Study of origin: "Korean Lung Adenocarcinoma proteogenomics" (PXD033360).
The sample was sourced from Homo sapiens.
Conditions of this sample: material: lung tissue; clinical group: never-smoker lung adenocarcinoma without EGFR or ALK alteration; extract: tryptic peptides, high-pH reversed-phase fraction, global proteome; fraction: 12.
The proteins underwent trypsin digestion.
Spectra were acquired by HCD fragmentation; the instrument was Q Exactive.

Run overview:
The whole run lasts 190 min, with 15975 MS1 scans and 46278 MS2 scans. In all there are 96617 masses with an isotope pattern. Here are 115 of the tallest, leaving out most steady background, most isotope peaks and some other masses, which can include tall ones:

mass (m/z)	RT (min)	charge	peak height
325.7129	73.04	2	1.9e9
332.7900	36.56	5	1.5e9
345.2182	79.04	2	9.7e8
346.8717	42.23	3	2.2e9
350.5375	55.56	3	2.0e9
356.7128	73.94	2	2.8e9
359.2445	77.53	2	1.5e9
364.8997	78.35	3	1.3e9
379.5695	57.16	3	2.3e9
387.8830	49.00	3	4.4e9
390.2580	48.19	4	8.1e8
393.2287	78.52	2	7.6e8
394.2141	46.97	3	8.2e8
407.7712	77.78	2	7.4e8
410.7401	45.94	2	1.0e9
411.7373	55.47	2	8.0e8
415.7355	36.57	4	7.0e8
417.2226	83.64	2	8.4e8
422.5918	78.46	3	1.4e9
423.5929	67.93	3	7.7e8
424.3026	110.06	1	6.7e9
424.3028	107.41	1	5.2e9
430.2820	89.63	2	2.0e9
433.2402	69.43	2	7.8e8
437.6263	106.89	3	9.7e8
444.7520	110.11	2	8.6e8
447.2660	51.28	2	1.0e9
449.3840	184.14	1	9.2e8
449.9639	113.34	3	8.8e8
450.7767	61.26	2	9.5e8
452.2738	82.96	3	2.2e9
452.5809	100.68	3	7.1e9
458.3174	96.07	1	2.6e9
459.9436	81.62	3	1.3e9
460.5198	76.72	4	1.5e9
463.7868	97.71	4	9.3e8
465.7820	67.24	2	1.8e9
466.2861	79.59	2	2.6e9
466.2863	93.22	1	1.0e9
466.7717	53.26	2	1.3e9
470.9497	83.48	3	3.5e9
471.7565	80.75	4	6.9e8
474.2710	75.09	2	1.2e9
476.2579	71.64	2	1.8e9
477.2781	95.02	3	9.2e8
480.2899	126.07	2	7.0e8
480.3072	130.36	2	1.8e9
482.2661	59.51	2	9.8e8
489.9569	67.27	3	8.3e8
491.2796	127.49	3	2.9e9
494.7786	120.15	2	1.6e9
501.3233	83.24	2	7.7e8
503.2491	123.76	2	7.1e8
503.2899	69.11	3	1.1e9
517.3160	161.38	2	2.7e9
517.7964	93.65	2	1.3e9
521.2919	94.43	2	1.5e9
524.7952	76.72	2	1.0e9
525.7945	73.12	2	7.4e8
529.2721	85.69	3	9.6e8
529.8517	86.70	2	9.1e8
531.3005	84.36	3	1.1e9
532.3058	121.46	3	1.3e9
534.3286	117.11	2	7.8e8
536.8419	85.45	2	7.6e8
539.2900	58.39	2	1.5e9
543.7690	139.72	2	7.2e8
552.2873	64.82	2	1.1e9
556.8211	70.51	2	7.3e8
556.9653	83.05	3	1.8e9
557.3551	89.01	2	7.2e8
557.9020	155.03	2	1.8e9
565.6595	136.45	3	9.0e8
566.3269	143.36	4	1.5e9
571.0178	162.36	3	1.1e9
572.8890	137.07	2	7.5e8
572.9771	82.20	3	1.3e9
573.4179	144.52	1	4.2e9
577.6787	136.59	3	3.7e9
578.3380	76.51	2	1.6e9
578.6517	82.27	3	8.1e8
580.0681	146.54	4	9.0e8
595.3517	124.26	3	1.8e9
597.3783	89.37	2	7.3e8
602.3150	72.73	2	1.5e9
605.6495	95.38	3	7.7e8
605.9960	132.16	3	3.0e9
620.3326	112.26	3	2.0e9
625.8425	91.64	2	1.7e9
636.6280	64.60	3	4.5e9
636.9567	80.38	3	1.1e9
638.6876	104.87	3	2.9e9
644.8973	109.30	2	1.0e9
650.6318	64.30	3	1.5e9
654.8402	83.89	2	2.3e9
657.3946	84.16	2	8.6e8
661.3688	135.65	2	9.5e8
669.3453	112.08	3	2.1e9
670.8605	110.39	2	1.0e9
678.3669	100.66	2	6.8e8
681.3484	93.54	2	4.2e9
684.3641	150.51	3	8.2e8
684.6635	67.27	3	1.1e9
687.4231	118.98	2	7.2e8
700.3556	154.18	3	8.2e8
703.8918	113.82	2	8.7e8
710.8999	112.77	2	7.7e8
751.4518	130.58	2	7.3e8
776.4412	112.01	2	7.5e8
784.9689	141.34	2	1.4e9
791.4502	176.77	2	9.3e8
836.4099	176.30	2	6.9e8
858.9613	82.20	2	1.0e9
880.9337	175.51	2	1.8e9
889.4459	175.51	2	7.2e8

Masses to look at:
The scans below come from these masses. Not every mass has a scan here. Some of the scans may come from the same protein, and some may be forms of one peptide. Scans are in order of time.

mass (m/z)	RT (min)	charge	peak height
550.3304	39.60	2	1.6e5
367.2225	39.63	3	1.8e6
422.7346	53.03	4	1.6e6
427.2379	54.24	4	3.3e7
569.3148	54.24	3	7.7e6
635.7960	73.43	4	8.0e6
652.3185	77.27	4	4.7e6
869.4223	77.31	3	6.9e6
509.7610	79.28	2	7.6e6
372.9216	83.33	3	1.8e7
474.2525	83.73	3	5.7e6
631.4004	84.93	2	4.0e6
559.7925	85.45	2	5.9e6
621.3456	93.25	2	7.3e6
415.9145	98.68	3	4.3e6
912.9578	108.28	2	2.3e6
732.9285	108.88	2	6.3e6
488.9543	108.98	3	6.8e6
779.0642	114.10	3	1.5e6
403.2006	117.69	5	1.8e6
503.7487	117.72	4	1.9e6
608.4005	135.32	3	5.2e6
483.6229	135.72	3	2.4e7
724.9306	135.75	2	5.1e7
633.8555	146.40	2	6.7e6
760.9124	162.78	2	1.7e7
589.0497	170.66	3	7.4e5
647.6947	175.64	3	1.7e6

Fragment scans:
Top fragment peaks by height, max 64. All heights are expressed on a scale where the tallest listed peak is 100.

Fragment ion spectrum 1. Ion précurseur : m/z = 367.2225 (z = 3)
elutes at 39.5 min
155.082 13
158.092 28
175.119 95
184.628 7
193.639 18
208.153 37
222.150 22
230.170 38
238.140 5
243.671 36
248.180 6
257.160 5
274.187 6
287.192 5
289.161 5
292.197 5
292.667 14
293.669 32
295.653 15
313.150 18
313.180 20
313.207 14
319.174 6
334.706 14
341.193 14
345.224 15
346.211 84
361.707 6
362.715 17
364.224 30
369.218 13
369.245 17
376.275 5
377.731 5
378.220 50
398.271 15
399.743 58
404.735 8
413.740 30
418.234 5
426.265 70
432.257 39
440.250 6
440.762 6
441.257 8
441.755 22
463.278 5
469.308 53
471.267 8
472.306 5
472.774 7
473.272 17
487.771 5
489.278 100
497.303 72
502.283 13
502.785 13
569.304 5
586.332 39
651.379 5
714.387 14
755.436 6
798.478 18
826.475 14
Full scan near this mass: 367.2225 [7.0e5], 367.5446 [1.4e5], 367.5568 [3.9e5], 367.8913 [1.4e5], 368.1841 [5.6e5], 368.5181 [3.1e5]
Candidates, best first: {"(tmt)-RGAPGSAVR": 0.99}
From: Phosphatidylinositol 4-kinase type 2-beta (PI4K2B, Q8TCG2)
Assigned peaks: 155.082 = internal PG | 158.092 = y1-NH3 | 175.119 = y1 | 193.639 = b1 2+ | 222.150 = b2 2+ | 230.170 = tag ion | 257.160 = y2-NH3 | 274.187 = y2 | 293.669 = y6 2+ | 313.150 = internal APGS | 334.706 = b5 2+ | 345.224 = y3 | 369.218 = b6-H2O 2+ | 378.220 = b6 2+ | 404.735 = b7-H2O 2+ | 413.740 = b7 2+ | 426.265 = b2-NH3 | 432.257 = y4 | 463.278 = b8 2+ | 471.267 = y5-H2O | 489.278 = y5 | 497.303 = b3-NH3 | 569.304 = y6-NH3 | 586.332 = y6 | 651.379 = b5-NH3 | 714.387 = y8 | 755.436 = b6 | 798.478 = a7 | 826.475 = b7

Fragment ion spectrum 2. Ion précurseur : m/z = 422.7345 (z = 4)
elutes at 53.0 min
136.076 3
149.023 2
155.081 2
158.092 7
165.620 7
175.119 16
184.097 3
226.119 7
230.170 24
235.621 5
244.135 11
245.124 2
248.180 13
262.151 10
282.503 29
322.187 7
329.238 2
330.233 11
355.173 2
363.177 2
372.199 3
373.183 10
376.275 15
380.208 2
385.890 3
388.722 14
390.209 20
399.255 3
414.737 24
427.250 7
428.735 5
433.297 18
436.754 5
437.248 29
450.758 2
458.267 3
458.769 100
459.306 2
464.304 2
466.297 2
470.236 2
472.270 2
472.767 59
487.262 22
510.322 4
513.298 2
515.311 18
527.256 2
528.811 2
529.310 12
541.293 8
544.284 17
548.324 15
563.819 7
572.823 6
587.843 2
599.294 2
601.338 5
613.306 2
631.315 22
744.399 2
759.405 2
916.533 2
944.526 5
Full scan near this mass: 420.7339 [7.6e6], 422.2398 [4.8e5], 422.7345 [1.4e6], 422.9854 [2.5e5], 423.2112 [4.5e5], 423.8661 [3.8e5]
Candidates, best first: {"(tmt)-VHRD(-h2o)GPALSGPQSR": 0.85}
From: Thymidine phosphorylase (TYMP, P19971)
Assigned peaks: 155.081 = internal GP | 158.092 = y1-NH3 | 175.119 = y1 | 226.119 = internal PQ | 230.170 = tag ion | 235.621 = y4-NH3 2+ | 244.135 = y4 2+ | 245.124 = y2-NH3 | 262.151 = y2 | 329.238 = b1 | 372.199 = y3-H2O | 373.183 = y3-NH3 | 380.208 = b5-NH3 2+ | 388.722 = b5 2+ | 390.209 = y3 | 428.735 = b6-NH3 2+ | 437.248 = b6 2+ | 466.297 = b2 | 470.236 = y4-NH3 | 472.767 = b7 2+ | 487.262 = y4 | 527.256 = y5-NH3 | 529.310 = b8 2+ | 544.284 = y5 | 563.819 = b9-H2O 2+ | 572.823 = b9 2+ | 601.338 = b10 2+ | 613.306 = y6-H2O | 631.315 = y6 | 744.399 = y7 | 759.405 = b5-NH3 | 916.533 = a7 | 944.526 = b7

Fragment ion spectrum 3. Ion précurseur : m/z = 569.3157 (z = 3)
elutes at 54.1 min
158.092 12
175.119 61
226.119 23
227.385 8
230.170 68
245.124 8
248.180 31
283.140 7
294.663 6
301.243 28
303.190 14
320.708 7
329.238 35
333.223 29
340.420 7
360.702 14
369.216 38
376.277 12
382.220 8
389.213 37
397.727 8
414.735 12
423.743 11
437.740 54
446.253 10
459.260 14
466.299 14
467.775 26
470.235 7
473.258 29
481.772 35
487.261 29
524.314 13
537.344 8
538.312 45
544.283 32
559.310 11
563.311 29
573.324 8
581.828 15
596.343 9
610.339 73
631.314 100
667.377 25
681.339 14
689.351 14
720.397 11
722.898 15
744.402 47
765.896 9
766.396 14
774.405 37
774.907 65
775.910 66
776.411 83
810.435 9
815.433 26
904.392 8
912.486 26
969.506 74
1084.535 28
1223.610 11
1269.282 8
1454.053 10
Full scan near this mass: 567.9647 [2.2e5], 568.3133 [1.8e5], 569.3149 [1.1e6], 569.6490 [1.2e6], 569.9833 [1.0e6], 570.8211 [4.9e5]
Compared with scan 2, the neutral mass is about 18.02 Da heavier. Recurring here: scan 2's b1, b2, y1, y4, y5, y6 and y7. Moved by the same mass, divided by the ion's charge: that scan's b5 2+ to 397.727, b6 2+ to 446.253, b7 2+ to 481.772, b8 2+ to 538.312, b9 2+ to 581.828.
Candidates, best first: {"(tmt)-VHRDGPALSGPQSR": 0.99}
From: Thymidine phosphorylase (TYMP, P19971)
Assigned peaks: 158.092 = y1-NH3 | 175.119 = y1 | 226.119 = internal PQ | 230.170 = tag ion | 245.124 = y2-NH3 | 283.140 = internal GPQ | 301.243 = a1 | 303.190 = b3-NH3 2+ | 329.238 = b1 | 360.702 = b4-NH3 2+ | 369.216 = b4 2+ | 389.213 = b5-NH3 2+ | 397.727 = b5 2+ | 437.740 = b6-NH3 2+ | 446.253 = b6 2+ | 466.299 = b2 | 470.235 = y4-NH3 | 473.258 = b7-NH3 2+ | 481.772 = b7 2+ | 487.261 = y4 | 538.312 = b8 2+ | 544.283 = y5 | 563.311 = prec-H2O 3+ | 581.828 = b9 2+ | 610.339 = b10 2+ | 631.314 = y6 | 689.351 = y13 2+ | 720.397 = b4-NH3 | 722.898 = b12 2+ | 744.402 = y7 | 815.433 = y8 | 912.486 = y9 | 969.506 = y10 | 1084.535 = y11 | 1223.610 = y12-NH3

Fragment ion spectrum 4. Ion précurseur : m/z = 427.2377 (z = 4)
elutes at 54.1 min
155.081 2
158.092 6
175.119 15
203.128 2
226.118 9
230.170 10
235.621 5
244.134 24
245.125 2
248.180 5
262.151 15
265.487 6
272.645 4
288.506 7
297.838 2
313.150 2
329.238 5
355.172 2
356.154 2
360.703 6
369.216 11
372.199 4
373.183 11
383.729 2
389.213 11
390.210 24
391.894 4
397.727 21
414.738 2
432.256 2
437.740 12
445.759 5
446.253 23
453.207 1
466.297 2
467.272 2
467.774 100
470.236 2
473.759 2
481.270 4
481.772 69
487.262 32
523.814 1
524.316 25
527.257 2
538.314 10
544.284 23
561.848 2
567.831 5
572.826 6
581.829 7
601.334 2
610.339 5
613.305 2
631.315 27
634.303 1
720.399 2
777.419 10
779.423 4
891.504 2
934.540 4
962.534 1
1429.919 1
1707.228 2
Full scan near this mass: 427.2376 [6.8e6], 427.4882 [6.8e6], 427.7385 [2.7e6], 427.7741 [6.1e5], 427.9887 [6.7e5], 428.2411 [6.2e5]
Same neutral mass as scan 3, at another charge and at about the same time. Shared peaks include scan 3's b7 2+, b8 2+, b9 2+, b10 2+, y1, y4, y5 and y6.
Candidates, best first: {"(tmt)-VHRDGPALSGPQSR": 0.99}
From: Thymidine phosphorylase (TYMP, P19971)
Assigned peaks: 155.081 = internal GP | 158.092 = y1-NH3 | 175.119 = y1 | 226.118 = internal PQ | 230.170 = tag ion | 235.621 = y4-NH3 2+ | 244.134 = y4 2+ | 245.125 = y2-NH3 | 262.151 = y2 | 265.487 = b5 3+ | 272.645 = y5 2+ | 297.838 = b6 3+ | 313.150 = internal PQS | 329.238 = b1 | 360.703 = b4-NH3 2+ | 369.216 = b4 2+ | 372.199 = y3-H2O | 373.183 = y3-NH3 | 389.213 = b5-NH3 2+ | 390.210 = y3 | 397.727 = b5 2+ | 437.740 = b6-NH3 2+ | 446.253 = b6 2+ | 466.297 = b2 | 470.236 = y4-NH3 | 481.772 = b7 2+ | 487.262 = y4 | 527.257 = y5-NH3 | 538.314 = b8 2+ | 544.284 = y5 | 572.826 = b9-H2O 2+ | 581.829 = b9 2+ | 601.334 = b10-H2O 2+ | 610.339 = b10 2+ | 613.305 = y6-H2O | 631.315 = y6 | 720.399 = b4-NH3 | 777.419 = b5-NH3 | 891.504 = b6 | 934.540 = a7 | 962.534 = b7

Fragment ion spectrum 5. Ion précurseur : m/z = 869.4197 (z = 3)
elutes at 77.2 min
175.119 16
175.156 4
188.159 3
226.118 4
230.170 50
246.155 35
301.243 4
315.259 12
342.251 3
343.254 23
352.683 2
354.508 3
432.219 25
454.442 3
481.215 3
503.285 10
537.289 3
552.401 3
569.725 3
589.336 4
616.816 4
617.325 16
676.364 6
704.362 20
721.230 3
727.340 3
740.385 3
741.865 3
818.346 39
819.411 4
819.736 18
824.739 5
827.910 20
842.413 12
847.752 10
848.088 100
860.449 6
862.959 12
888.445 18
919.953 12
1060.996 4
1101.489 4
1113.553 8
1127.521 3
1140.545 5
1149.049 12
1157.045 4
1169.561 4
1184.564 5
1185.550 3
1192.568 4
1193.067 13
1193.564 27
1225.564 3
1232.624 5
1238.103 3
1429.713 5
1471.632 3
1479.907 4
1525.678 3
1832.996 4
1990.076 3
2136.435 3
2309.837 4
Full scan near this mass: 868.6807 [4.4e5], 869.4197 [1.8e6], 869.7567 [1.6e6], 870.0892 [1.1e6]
Candidates, best first: {"(tmt)-LC(cam)NSPSPQM(ox)NGK(tmt)PC(cam)EGEAR": 0.99}
From: Thrombospondin-1 (THBS1, P07996)
Assigned peaks: 175.119 = y1 | 230.170 = tag ion | 246.155 = y2 | 315.259 = a1 | 343.254 = b1 | 432.219 = y4 | 503.285 = b2 | 589.336 = a3 | 616.816 = y9 2+ | 617.325 = b3 | 676.364 = a4 | 704.362 = b4 | 818.346 = y7 | 848.088 = prec-CH4SO 3+ | 860.449 = a6 | 888.445 = b6 | 1113.553 = b8 | 1232.624 = y9

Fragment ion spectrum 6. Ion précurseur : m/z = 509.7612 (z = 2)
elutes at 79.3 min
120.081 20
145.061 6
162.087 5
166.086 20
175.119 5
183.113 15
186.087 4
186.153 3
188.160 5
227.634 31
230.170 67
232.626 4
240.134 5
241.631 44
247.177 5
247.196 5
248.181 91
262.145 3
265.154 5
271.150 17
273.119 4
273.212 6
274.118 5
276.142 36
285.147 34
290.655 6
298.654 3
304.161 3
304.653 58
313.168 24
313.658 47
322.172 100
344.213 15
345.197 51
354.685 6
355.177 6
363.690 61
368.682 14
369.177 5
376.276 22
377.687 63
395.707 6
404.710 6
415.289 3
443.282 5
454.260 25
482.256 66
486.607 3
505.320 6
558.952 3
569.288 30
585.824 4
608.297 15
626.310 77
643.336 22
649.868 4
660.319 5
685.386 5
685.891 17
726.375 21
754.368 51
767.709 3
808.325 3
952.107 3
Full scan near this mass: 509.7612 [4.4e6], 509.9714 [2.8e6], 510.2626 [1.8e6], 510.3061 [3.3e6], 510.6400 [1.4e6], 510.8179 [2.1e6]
Candidates, best first: {"(tmt)-DHSGQVF": 0.98}
From: Thrombospondin-1 (THBS1, P07996)
Assigned peaks: 120.081 = imm F | 145.061 = internal SG | 166.086 = y1 | 186.087 = internal GQ | 230.170 = tag ion | 265.154 = y2 | 273.119 = internal SGQ | 304.653 = b4-H2O 2+ | 313.658 = b4 2+ | 345.197 = b1 | 368.682 = b5-H2O 2+ | 369.177 = b5-NH3 2+ | 377.687 = b5 2+ | 454.260 = a2 | 482.256 = b2 | 569.288 = b3 | 608.297 = b4-H2O | 626.310 = b4 | 726.375 = a5 | 754.368 = b5

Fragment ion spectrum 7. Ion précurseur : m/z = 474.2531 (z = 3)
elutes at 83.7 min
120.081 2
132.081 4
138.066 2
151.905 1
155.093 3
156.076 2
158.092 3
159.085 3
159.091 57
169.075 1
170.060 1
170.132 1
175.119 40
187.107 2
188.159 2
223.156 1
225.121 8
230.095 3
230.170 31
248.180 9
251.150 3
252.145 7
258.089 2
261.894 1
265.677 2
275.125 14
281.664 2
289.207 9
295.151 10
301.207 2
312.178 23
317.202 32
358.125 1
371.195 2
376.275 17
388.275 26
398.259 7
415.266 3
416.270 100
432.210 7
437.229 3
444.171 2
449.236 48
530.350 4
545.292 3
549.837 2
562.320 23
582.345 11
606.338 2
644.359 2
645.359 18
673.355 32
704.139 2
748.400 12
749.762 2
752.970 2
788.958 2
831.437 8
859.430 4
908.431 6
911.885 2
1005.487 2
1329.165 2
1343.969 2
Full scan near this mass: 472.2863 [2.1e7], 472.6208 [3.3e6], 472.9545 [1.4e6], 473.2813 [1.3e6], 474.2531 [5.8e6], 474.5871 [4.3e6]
Candidates, best first: {"(tmt)-SVPC(cam)WLHHR": 0.99}
From: Napsin-A (NAPSA, O96009)
Assigned peaks: 158.092 = y1-NH3 | 159.091 = imm W | 175.119 = y1 | 223.156 = internal LH-CO | 225.121 = y3 2+ | 230.095 = internal PC(cam)-CO | 230.170 = tag ion | 251.150 = internal LH | 258.089 = internal PC(cam) | 275.125 = internal HH | 281.664 = y4 2+ | 289.207 = a1 | 295.151 = y2-NH3 | 312.178 = y2 | 317.202 = b1 | 388.275 = a2 | 398.259 = b2-H2O | 416.270 = b2 | 432.210 = y3-NH3 | 437.229 = internal WLH | 444.171 = internal PC(cam)W | 449.236 = y3 | 545.292 = y4-NH3 | 562.320 = y4 | 645.359 = a4 | 673.355 = b4 | 748.400 = y5 | 831.437 = a5 | 859.430 = b5 | 908.431 = y6 | 1005.487 = y7

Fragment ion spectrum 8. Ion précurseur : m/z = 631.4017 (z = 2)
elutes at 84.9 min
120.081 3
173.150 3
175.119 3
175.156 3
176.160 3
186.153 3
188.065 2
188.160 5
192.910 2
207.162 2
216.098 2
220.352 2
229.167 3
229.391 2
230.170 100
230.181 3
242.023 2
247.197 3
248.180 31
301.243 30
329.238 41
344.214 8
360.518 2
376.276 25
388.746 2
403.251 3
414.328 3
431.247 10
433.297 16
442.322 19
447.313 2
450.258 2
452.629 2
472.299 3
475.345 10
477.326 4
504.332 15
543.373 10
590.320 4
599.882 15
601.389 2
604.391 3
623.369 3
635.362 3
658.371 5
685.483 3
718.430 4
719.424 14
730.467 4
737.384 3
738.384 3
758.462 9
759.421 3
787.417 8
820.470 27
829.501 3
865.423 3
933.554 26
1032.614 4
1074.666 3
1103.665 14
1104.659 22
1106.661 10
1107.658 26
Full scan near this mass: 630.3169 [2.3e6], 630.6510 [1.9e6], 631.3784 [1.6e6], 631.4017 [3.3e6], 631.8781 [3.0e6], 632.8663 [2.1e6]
Candidates, best first: {"(tmt)-VITSQAGK(tmt)": 0.90}
From: Myocyte-specific enhancer factor 2D (MEF2D, Q14814)
Assigned peaks: 230.170 = tag ion | 301.243 = a1 | 329.238 = b1 | 376.276 = y1 | 414.328 = a2 | 433.297 = y2 | 442.322 = b2 | 504.332 = y3 | 543.373 = b3 | 719.424 = y5 | 730.467 = a5 | 758.462 = b5 | 820.470 = y6 | 829.501 = b6 | 933.554 = y7

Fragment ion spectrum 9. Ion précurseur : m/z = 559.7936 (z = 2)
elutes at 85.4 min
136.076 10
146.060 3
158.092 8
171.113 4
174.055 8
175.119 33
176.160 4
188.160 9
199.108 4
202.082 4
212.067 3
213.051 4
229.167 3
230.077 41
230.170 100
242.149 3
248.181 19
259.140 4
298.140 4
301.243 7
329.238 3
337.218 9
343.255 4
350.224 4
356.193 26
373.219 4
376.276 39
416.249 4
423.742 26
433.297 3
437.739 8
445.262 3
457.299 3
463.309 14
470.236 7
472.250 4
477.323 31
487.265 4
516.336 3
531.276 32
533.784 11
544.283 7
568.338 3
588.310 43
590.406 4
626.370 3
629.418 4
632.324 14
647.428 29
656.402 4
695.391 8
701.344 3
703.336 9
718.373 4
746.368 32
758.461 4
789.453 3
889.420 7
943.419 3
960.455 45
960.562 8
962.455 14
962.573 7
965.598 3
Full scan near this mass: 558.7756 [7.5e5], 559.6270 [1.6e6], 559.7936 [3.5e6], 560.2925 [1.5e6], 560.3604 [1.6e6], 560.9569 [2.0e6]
Candidates, best first: {"(tmt)-WDTNPTR": 0.98}
From: Thrombospondin-1 (THBS1, P07996)
Assigned peaks: 158.092 = y1-NH3 | 175.119 = y1 | 230.170 = tag ion | 259.140 = y2-NH3 | 356.193 = y3-NH3 | 373.219 = y3 | 416.249 = b1 | 470.236 = y4-NH3 | 487.265 = y4 | 531.276 = b2 | 588.310 = y5 | 632.324 = b3 | 703.336 = y6 | 718.373 = a4 | 746.368 = b4

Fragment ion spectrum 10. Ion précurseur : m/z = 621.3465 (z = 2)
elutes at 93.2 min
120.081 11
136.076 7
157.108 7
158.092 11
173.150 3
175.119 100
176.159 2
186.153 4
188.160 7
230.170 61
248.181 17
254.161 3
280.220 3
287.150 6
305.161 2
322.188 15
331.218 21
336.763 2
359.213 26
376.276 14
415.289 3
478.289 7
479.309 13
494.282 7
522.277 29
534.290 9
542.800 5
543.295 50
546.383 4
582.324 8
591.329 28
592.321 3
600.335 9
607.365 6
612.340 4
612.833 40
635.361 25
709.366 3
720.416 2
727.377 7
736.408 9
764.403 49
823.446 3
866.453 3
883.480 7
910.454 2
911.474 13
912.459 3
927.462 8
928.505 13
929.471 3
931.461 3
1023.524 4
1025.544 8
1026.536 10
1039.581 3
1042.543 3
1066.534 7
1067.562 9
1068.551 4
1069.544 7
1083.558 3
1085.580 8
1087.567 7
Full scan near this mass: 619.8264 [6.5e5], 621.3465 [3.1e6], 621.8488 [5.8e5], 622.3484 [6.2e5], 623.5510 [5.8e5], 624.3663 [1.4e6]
Candidates, best first: {"(tmt)-EYLEFRR": 0.55, "(tmt)-EYLERFR": 0.40}
Different peptides fit this precursor.
From: Protein NipSnap homolog 1 (NIPSNAP1, Q9BPW8), if the peptide is right
Assigned peaks, taking the likeliest candidate: 120.081 = imm F | 136.076 = imm Y | 157.108 = y1-H2O | 158.092 = y1-NH3 | 175.119 = y1 | 230.170 = tag ion | 331.218 = y2 | 359.213 = b1 | 478.289 = y3 | 494.282 = a2 | 522.277 = b2 | 534.290 = b6 2+ | 607.365 = a3 | 612.340 = prec-H2O 2+ | 612.833 = prec-NH3 2+ | 635.361 = b3 | 720.416 = y5 | 736.408 = a4 | 764.403 = b4 | 866.453 = y6-NH3 | 883.480 = y6 | 911.474 = b5

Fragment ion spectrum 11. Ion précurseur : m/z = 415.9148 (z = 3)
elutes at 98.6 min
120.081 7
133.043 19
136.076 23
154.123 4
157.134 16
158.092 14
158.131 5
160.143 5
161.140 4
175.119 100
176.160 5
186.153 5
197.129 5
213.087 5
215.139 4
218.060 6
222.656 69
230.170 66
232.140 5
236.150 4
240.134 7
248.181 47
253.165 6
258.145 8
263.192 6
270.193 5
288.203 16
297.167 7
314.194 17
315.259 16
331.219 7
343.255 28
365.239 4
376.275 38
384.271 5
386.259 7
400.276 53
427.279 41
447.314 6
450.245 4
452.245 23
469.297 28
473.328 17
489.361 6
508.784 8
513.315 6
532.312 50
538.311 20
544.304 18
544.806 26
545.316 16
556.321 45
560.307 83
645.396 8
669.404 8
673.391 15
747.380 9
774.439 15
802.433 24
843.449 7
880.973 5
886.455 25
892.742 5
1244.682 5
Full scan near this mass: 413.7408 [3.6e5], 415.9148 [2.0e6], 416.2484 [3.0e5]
Candidates, best first: {"(tmt)-LGC(cam)LEIRR": 0.65, "(tmt)-LGC(cam)LELRR": 0.30}
These differ only by I and L, which have the same mass.
From: Focal adhesion kinase 1 (PTK2, Q05397) (or a close relative)
Assigned peaks, taking the likeliest candidate: 133.043 = imm C(cam) | 158.092 = y1-NH3 | 175.119 = y1 | 218.060 = internal GC(cam) | 222.656 = y3 2+ | 230.170 = tag ion | 270.193 = internal IR | 314.194 = y2-NH3 | 315.259 = a1 | 331.219 = y2 | 343.255 = b1 | 400.276 = b2 | 427.279 = y3-NH3 | 452.245 = y7 2+ | 532.312 = a3 | 556.321 = y4-NH3 | 560.307 = b3 | 645.396 = a4 | 669.404 = y5-NH3 | 673.391 = b4 | 774.439 = a5 | 802.433 = b5 | 886.455 = y7-NH3

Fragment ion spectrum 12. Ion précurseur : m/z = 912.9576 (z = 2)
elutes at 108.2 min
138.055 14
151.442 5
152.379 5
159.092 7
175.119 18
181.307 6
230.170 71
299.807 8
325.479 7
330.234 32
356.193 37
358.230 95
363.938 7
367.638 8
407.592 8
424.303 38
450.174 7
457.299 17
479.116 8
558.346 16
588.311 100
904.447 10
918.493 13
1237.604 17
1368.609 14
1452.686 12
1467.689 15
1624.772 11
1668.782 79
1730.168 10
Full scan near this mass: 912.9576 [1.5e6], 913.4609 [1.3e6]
Relative to scan 9, this peptide measures about 706.33 Da heavier. The peaks in common include that scan's y1 and y5. Moved by the same mass: that scan's b2 to 1237.604 (b8 here), b4 to 1452.686 (b10 here).
Candidates, best first: {"(tmt)-QVTQSYWDTNPTR": 0.99}
From: Thrombospondin-1 (THBS1, P07996)
Assigned peaks: 159.092 = imm W | 175.119 = y1 | 230.170 = tag ion | 330.234 = a1 | 356.193 = y3-NH3 | 358.230 = b1 | 457.299 = b2 | 558.346 = b3 | 588.311 = y5 | 904.447 = prec-NH3 2+ | 918.493 = b6-H2O | 1237.604 = b8 | 1368.609 = y11 | 1452.686 = b10 | 1467.689 = y12

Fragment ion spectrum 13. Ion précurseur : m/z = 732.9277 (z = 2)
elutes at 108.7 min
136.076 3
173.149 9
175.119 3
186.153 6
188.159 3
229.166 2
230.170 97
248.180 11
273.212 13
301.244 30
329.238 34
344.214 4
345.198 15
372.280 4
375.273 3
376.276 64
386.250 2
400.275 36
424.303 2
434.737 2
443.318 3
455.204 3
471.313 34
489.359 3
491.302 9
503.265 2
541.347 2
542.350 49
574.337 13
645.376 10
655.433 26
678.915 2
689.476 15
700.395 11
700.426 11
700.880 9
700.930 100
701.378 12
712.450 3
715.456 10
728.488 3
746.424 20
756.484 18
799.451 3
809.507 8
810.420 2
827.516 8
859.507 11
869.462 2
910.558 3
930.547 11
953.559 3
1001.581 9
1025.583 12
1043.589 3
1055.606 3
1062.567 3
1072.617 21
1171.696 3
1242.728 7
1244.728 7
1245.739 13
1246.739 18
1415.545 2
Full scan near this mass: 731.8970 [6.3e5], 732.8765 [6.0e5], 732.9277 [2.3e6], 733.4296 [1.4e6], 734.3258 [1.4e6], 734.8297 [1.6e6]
Candidates, best first: {"(tmt)-VAAALTAM(ox)DK(tmt)": 0.99}
From: Thymidine phosphorylase (TYMP, P19971)
Assigned peaks: 230.170 = tag ion | 301.244 = a1 | 329.238 = b1 | 372.280 = a2 | 376.276 = y1 | 400.275 = b2 | 443.318 = a3 | 471.313 = b3 | 491.302 = y2 | 542.350 = b4 | 574.337 = y3-CH4SO | 645.376 = y4-CH4SO | 655.433 = b5 | 700.930 = prec-CH4SO 2+ | 728.488 = a6 | 746.424 = y5-CH4SO | 756.484 = b6 | 809.507 = b7-H2O | 810.420 = y5 | 827.516 = b7 | 859.507 = y6-CH4SO | 910.558 = b8-CH4SO | 930.547 = y7-CH4SO | 1001.581 = y8-CH4SO | 1025.583 = b9-CH4SO | 1072.617 = y9-CH4SO

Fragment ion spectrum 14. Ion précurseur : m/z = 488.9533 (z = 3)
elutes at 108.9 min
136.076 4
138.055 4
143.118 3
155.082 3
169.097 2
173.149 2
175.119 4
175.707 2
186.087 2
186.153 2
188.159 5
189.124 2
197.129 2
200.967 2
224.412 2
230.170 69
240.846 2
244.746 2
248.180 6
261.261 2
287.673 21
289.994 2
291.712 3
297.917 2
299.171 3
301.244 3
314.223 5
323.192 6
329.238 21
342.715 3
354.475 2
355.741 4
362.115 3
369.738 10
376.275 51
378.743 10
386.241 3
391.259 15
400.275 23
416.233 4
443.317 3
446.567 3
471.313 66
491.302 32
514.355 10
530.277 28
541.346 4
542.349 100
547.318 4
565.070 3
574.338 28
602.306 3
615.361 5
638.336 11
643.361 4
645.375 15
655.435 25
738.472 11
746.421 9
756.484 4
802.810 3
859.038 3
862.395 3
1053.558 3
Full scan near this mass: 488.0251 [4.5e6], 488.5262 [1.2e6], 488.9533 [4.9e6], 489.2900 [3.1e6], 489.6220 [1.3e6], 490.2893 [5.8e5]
The same neutral mass as scan 13, in a different charge state and at about the same time. The peaks in common include that scan's b1, b2, b3, b4, b5, b6, y1 and y2.
Candidates, best first: {"(tmt)-VAAALTAM(ox)DK(tmt)": 0.99}
From: Thymidine phosphorylase (TYMP, P19971)
Assigned peaks: 230.170 = tag ion | 301.244 = a1 | 329.238 = b1 | 376.275 = y1 | 400.275 = b2 | 443.317 = a3 | 471.313 = b3 | 491.302 = y2 | 514.355 = a4 | 542.349 = b4 | 574.338 = y3-CH4SO | 638.336 = y3 | 645.375 = y4-CH4SO | 655.435 = b5 | 738.472 = b6-H2O | 746.421 = y5-CH4SO | 756.484 = b6

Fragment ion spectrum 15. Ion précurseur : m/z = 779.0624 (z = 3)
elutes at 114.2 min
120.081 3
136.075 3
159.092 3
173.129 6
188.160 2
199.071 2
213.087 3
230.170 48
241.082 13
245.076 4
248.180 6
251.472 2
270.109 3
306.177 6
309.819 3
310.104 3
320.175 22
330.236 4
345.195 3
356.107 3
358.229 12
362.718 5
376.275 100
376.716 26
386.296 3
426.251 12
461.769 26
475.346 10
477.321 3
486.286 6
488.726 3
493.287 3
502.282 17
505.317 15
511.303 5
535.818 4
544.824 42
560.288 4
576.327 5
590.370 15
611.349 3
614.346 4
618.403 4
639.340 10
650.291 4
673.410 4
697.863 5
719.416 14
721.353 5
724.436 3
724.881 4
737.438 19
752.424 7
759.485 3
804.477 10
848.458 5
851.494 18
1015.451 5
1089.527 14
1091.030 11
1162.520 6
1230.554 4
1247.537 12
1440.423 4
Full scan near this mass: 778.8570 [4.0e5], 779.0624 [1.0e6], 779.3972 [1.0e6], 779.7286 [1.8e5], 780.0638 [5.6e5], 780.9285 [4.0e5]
Candidates, best first: {"(tmt)-QQQEMEEDQRWLEK(tmt)": 0.99}
From: Focal adhesion kinase 1 (PTK2, Q05397)
Assigned peaks: 159.092 = imm W | 230.170 = tag ion | 330.236 = a1 | 358.229 = b1 | 376.275 = y1 | 486.286 = b2 | 505.317 = y2 | 535.818 = y6-H2O 2+ | 544.824 = y6 2+ | 614.346 = b3 | 618.403 = y3 | 804.477 = y4 | 1247.537 = b8

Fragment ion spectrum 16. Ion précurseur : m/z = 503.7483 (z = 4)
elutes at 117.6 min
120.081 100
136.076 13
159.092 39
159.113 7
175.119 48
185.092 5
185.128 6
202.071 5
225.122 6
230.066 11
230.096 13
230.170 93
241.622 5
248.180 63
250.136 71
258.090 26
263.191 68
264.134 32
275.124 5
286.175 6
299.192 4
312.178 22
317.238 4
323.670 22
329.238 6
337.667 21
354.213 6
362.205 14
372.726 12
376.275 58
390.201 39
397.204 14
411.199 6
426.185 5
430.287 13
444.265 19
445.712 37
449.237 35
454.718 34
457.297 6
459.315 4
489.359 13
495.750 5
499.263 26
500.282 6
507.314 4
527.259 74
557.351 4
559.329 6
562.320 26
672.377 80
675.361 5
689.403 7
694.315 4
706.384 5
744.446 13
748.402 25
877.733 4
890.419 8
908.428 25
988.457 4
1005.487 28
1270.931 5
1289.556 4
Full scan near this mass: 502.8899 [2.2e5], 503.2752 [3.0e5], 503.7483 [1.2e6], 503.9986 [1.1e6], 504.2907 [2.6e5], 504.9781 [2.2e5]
Compared with scan 7, this peptide measures about 591.23 Da heavier. The peaks in common include that scan's y1, y2, y3, y3 2+, y4, y5 and y7. Shifted by that mass: scan 7's b1 to 908.428 (b5 here).
Candidates, best first: {"(tmt)-C(cam)HFFSVPC(cam)WLHHR": 0.99}
From: Napsin-A (NAPSA, O96009)
Assigned peaks: 120.081 = imm F | 159.092 = imm W | 175.119 = y1 | 225.122 = y3 2+ | 230.096 = internal PC(cam)-CO | 230.170 = tag ion | 250.136 = y5 3+ | 258.090 = internal PC(cam) | 264.134 = b2 2+ | 275.124 = internal HH | 312.178 = y2 | 337.667 = b3 2+ | 362.205 = a1 | 390.201 = b1 | 411.199 = b4 2+ | 445.712 = b5-H2O 2+ | 449.237 = y3 | 454.718 = b5 2+ | 499.263 = a2 | 527.259 = b2 | 562.320 = y4 | 694.315 = internal PC(cam)WLH | 748.402 = y5 | 890.419 = b5-H2O | 908.428 = b5 | 988.457 = y7-NH3 | 1005.487 = y7

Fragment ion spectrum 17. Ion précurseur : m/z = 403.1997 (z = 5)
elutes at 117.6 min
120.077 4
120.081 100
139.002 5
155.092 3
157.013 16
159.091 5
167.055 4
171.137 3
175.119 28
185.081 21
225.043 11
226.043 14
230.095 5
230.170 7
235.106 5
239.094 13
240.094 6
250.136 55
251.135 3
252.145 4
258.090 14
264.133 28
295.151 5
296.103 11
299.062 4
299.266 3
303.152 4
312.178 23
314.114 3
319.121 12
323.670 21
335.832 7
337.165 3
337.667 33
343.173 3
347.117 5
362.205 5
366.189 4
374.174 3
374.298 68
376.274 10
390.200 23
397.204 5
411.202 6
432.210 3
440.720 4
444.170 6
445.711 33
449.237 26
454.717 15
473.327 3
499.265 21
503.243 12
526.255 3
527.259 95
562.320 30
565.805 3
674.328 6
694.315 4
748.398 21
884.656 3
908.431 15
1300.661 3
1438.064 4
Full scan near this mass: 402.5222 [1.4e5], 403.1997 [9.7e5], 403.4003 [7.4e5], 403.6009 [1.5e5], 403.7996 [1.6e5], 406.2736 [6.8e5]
Same neutral mass as scan 16, in a different charge state and at about the same time. Recurring here: that scan's b5, b5 2+, y1, y2, y3, y4, y5 and y5 3+.
Candidates, best first: {"(tmt)-C(cam)HFFSVPC(cam)WLHHR": 0.99}
From: Napsin-A (NAPSA, O96009)
Assigned peaks: 120.081 = imm F | 159.091 = imm W | 175.119 = y1 | 230.095 = internal PC(cam)-CO | 230.170 = tag ion | 235.106 = internal FS | 250.136 = y5 3+ | 258.090 = internal PC(cam) | 264.133 = b2 2+ | 295.151 = y2-NH3 | 312.178 = y2 | 319.121 = internal C(cam)W-CO | 335.832 = y7 3+ | 337.667 = b3 2+ | 347.117 = internal C(cam)W | 362.205 = a1 | 366.189 = y5-NH3 2+ | 390.200 = b1 | 411.202 = b4 2+ | 432.210 = y3-NH3 | 444.170 = internal PC(cam)W | 445.711 = b5-H2O 2+ | 449.237 = y3 | 454.717 = b5 2+ | 499.265 = a2 | 503.243 = y7 2+ | 527.259 = b2 | 562.320 = y4 | 674.328 = b3 | 694.315 = internal PC(cam)WLH | 748.398 = y5 | 908.431 = b5

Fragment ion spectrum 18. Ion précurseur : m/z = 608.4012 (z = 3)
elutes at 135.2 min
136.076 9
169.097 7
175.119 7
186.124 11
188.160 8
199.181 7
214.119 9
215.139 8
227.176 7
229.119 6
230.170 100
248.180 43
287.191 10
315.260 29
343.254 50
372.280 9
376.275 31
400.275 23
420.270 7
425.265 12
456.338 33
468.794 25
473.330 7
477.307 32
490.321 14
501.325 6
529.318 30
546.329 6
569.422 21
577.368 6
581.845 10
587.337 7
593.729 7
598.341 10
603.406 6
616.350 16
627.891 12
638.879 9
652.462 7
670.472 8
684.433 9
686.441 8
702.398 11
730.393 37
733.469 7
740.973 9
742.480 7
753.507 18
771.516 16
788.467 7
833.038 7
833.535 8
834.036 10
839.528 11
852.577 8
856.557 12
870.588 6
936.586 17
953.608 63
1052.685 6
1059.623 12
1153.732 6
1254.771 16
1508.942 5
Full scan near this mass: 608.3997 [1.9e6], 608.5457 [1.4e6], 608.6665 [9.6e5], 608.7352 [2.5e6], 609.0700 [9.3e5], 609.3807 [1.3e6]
Candidates, best first: {"(tmt)-ILITTVPPNLRK(tmt)": 0.99}
From: Interleukin enhancer-binding factor 2 (ILF2, Q12905)
Assigned peaks: 199.181 = internal LI-CO | 215.139 = internal IT | 227.176 = internal LI | 230.170 = tag ion | 315.260 = a1 | 343.254 = b1 | 376.275 = y1 | 420.270 = y5-NH3 2+ | 456.338 = b2 | 468.794 = y6-NH3 2+ | 477.307 = y6 2+ | 569.422 = b3 | 577.368 = y8 2+ | 627.891 = y9 2+ | 652.462 = b4-H2O | 670.472 = b4 | 684.433 = y10 2+ | 740.973 = y11 2+ | 742.480 = y4-NH3 | 753.507 = b5-H2O | 771.516 = b5 | 839.528 = y5-NH3 | 852.577 = b6-H2O | 856.557 = y5 | 870.588 = b6 | 936.586 = y6-NH3 | 953.608 = y6 | 1052.685 = y7 | 1153.732 = y8 | 1254.771 = y9

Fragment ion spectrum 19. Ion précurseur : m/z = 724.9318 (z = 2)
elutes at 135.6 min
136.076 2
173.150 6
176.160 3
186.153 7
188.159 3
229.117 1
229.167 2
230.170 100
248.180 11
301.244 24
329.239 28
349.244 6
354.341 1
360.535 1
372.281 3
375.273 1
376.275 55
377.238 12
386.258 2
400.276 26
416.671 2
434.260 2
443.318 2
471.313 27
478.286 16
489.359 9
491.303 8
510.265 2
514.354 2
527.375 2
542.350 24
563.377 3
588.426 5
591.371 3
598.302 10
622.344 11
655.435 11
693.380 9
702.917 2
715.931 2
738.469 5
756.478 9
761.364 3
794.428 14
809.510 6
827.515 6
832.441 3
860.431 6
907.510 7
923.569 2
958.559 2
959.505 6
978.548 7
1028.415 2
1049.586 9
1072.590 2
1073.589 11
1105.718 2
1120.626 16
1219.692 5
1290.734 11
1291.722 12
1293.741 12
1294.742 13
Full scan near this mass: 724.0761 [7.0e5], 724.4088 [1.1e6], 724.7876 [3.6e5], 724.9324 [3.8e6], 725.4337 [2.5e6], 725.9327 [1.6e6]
Compared with scan 14, this peptide measures about 15.99 Da lighter. The peaks in common include scan 14's b1, b2, b3, b4, b5, b6, y1 and y2. Moved by the same mass: scan 14's y3 to 622.344.
Candidates, best first: {"(tmt)-VAAALTAMDK(tmt)": 0.99}
From: Thymidine phosphorylase (TYMP, P19971)
Assigned peaks: 230.170 = tag ion | 301.244 = a1 | 329.239 = b1 | 372.281 = a2 | 376.275 = y1 | 400.276 = b2 | 443.318 = a3 | 471.313 = b3 | 491.303 = y2 | 514.354 = a4 | 542.350 = b4 | 622.344 = y3 | 655.435 = b5 | 693.380 = y4 | 715.931 = prec-H2O 2+ | 738.469 = b6-H2O | 756.478 = b6 | 794.428 = y5 | 809.510 = b7-H2O | 827.515 = b7 | 907.510 = y6 | 958.559 = b8 | 978.548 = y7 | 1049.586 = y8 | 1073.589 = b9 | 1120.626 = y9

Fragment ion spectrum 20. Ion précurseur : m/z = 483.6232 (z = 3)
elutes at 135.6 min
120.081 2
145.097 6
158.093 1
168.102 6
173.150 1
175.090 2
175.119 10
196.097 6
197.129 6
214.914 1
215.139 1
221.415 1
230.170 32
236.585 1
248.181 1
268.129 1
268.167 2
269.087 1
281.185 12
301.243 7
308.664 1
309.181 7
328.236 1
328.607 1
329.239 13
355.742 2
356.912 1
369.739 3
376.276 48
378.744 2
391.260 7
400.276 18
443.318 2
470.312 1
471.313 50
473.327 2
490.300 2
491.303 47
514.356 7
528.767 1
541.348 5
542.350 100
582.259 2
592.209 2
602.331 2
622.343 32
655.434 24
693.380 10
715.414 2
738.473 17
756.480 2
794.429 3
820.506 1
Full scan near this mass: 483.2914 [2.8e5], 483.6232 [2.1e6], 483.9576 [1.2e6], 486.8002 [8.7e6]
Same neutral mass as scan 19, in a different charge state and at about the same time. Recurring here: that scan's b4, b5, b6, y1, y2, y3, y4 and y5.
Candidates, best first: {"(tmt)-VAAALTAMDK(tmt)": 0.99}
From: Thymidine phosphorylase (TYMP, P19971)
Assigned peaks: 197.129 = internal LT-H2O | 215.139 = internal LT | 230.170 = tag ion | 301.243 = a1 | 329.239 = b1 | 376.276 = y1 | 400.276 = b2 | 443.318 = a3 | 471.313 = b3 | 491.303 = y2 | 514.356 = a4 | 542.350 = b4 | 622.343 = y3 | 655.434 = b5 | 693.380 = y4 | 738.473 = b6-H2O | 756.480 = b6 | 794.429 = y5

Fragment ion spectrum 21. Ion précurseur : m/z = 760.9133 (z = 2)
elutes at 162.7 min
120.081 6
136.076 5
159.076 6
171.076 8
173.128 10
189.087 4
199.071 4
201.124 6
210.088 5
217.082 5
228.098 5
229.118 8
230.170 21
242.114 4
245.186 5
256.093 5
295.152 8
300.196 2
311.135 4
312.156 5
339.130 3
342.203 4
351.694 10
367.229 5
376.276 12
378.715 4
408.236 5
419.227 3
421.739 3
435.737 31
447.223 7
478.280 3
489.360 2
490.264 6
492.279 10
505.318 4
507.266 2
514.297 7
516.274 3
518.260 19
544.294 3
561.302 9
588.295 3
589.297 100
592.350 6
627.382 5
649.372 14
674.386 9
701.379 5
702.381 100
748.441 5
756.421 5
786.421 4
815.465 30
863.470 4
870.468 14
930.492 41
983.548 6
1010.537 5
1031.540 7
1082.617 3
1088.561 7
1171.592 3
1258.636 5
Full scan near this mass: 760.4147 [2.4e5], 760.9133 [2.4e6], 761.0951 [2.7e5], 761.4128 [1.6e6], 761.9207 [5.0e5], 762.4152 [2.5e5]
Candidates, best first: {"(tmt)-GC(cam)AAILDTGTSLI": 0.99}
From: Napsin-A (NAPSA, O96009)
Assigned peaks: 159.076 = internal TG | 171.076 = internal TS-H2O | 173.128 = internal SL-CO | 189.087 = internal TS | 199.071 = internal DT-H2O | 201.124 = internal SL | 217.082 = internal DT | 229.118 = internal LD | 230.170 = tag ion | 245.186 = y2 | 342.203 = internal ILD | 419.227 = a2 | 447.223 = b2 | 490.264 = a3 | 518.260 = b3 | 561.302 = a4 | 589.297 = b4 | 674.386 = a5 | 702.381 = b5 | 815.465 = b6 | 930.492 = b7 | 1031.540 = b8 | 1088.561 = b9 | 1171.592 = b10-H2O | 1258.636 = b11-H2O

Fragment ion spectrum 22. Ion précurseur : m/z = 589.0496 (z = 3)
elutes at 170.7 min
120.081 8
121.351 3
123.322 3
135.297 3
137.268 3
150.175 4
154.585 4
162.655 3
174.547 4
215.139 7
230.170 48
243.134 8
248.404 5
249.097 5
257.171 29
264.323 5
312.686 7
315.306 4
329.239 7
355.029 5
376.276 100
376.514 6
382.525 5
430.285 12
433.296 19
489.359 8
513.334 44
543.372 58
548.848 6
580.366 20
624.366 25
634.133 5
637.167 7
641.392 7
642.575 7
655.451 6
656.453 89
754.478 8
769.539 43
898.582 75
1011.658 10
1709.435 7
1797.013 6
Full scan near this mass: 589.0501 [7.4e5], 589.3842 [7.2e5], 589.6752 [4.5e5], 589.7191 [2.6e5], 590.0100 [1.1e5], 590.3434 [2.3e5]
Candidates, best first: {"(tmt)-VTLILELLQHK(tmt)": 0.99}
From: HEAT repeat-containing protein 1 (HEATR1, Q9H583)
Assigned peaks: 215.139 = internal TL | 230.170 = tag ion | 243.134 = internal LE | 257.171 = y2 2+ | 312.686 = y3-NH3 2+ | 329.239 = b1 | 376.276 = y1 | 430.285 = b2 | 513.334 = y2 | 543.372 = b3 | 624.366 = y3-NH3 | 641.392 = y3 | 656.453 = b4 | 754.478 = y4 | 769.539 = b5 | 898.582 = b6 | 1011.658 = b7

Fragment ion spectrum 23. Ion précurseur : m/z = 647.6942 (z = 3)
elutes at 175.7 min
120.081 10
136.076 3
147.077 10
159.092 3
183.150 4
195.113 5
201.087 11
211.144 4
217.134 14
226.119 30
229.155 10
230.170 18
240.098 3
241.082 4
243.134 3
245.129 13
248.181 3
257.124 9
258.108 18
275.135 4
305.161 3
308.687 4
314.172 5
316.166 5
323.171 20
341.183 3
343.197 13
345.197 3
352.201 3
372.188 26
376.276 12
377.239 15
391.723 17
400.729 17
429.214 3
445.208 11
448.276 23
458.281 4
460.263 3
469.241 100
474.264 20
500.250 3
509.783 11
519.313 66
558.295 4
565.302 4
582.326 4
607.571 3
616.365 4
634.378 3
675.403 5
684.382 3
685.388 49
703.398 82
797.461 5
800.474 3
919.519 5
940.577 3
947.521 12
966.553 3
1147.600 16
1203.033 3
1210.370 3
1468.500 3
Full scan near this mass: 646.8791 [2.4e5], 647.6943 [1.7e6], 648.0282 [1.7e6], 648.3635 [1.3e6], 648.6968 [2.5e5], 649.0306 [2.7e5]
Candidates, best first: {"(tmt)-FAAPSPFAELVLPPQQ": 0.99}
From: Thymidine phosphorylase (TYMP, P19971)
Assigned peaks: 120.081 = imm F | 147.077 = y1 | 183.150 = internal LP-CO | 195.113 = internal PP | 201.087 = internal AE | 211.144 = internal LP | 217.134 = internal PF-CO | 226.119 = internal PQ | 230.170 = tag ion | 243.134 = internal EL | 245.129 = internal PF | 257.124 = y2-H2O | 258.108 = y2-NH3 | 275.135 = y2 | 314.172 = internal AEL | 316.166 = internal PFA | 323.171 = internal PPQ | 372.188 = y3 | 377.239 = b1 | 429.214 = internal PSPF | 445.208 = internal PFAE | 448.276 = b2 | 469.241 = y4 | 500.250 = internal PSPFA | 519.313 = b3 | 558.295 = internal PFAEL | 565.302 = y5-NH3 | 582.326 = y5 | 616.365 = b4 | 675.403 = a5 | 685.388 = b5-H2O | 703.398 = b5 | 919.519 = a7 | 947.521 = b7 | 1147.600 = b9

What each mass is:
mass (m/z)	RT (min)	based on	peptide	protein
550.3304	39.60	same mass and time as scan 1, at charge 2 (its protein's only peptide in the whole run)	(tmt)-RGAPGSAVR	PI4K2B (rests on one peptide)
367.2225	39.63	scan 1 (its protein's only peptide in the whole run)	(tmt)-RGAPGSAVR	PI4K2B (rests on one peptide)
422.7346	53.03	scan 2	(tmt)-VHRD(-h2o)GPALSGPQSR	TYMP
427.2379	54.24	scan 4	(tmt)-VHRDGPALSGPQSR	TYMP
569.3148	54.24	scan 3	(tmt)-VHRDGPALSGPQSR	TYMP
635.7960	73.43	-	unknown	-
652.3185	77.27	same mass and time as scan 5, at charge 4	(tmt)-LC(cam)NSPSPQM(ox)NGK(tmt)PC(cam)EGEAR	THBS1
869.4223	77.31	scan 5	(tmt)-LC(cam)NSPSPQM(ox)NGK(tmt)PC(cam)EGEAR	THBS1
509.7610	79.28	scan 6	(tmt)-DHSGQVF	THBS1
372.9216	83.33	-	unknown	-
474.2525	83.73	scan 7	(tmt)-SVPC(cam)WLHHR	NAPSA
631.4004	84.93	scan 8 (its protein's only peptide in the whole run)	(tmt)-VITSQAGK(tmt)	MEF2D (rests on one peptide)
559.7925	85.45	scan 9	(tmt)-WDTNPTR	THBS1
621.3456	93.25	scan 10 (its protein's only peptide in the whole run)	(tmt)-EYLEFRR (uncertain)	NIPSNAP1, if the peptide is right (rests on one peptide)
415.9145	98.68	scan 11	(tmt)-LGC(cam)LEIRR (I or L uncertain)	PTK2 (or a close relative)
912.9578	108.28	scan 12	(tmt)-QVTQSYWDTNPTR	THBS1
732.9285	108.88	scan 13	(tmt)-VAAALTAM(ox)DK(tmt)	TYMP
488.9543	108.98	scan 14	(tmt)-VAAALTAM(ox)DK(tmt)	TYMP
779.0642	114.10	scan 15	(tmt)-QQQEMEEDQRWLEK(tmt)	PTK2
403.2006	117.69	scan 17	(tmt)-C(cam)HFFSVPC(cam)WLHHR	NAPSA
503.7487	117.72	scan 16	(tmt)-C(cam)HFFSVPC(cam)WLHHR	NAPSA
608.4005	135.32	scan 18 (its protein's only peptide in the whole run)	(tmt)-ILITTVPPNLRK(tmt)	ILF2 (rests on one peptide)
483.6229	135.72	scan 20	(tmt)-VAAALTAMDK(tmt)	TYMP
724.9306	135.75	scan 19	(tmt)-VAAALTAMDK(tmt)	TYMP
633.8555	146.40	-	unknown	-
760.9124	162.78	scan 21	(tmt)-GC(cam)AAILDTGTSLI	NAPSA
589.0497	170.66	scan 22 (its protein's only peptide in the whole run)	(tmt)-VTLILELLQHK(tmt)	HEATR1 (rests on one peptide)
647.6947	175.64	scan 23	(tmt)-FAAPSPFAELVLPPQQ	TYMP

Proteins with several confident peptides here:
- Scans 2, 3, 4, 13, 14, 19, 20 and 23: 3 peptides of Thymidine phosphorylase (TYMP, P19971). These scans cover residues 266-275, 440-453 and 467-482 of its 482 residues.
- Scans 5, 6, 9 and 12: 4 peptides of Thrombospondin-1 (THBS1, P07996). These scans cover residues 111-117, 461-479 and 1042-1054 of its 1170 residues.
- Scans 7, 16, 17 and 21: 3 peptides of Napsin-A (NAPSA, O96009). These scans cover residues 109-121 and 277-289 of its 420 residues.
- Scans 11 and 15: 2 peptides of Focal adhesion kinase 1 (PTK2, Q05397). These scans cover residues 171-178 and 815-828 of its 1052 residues. 1 of the peptides could also come from a close relative.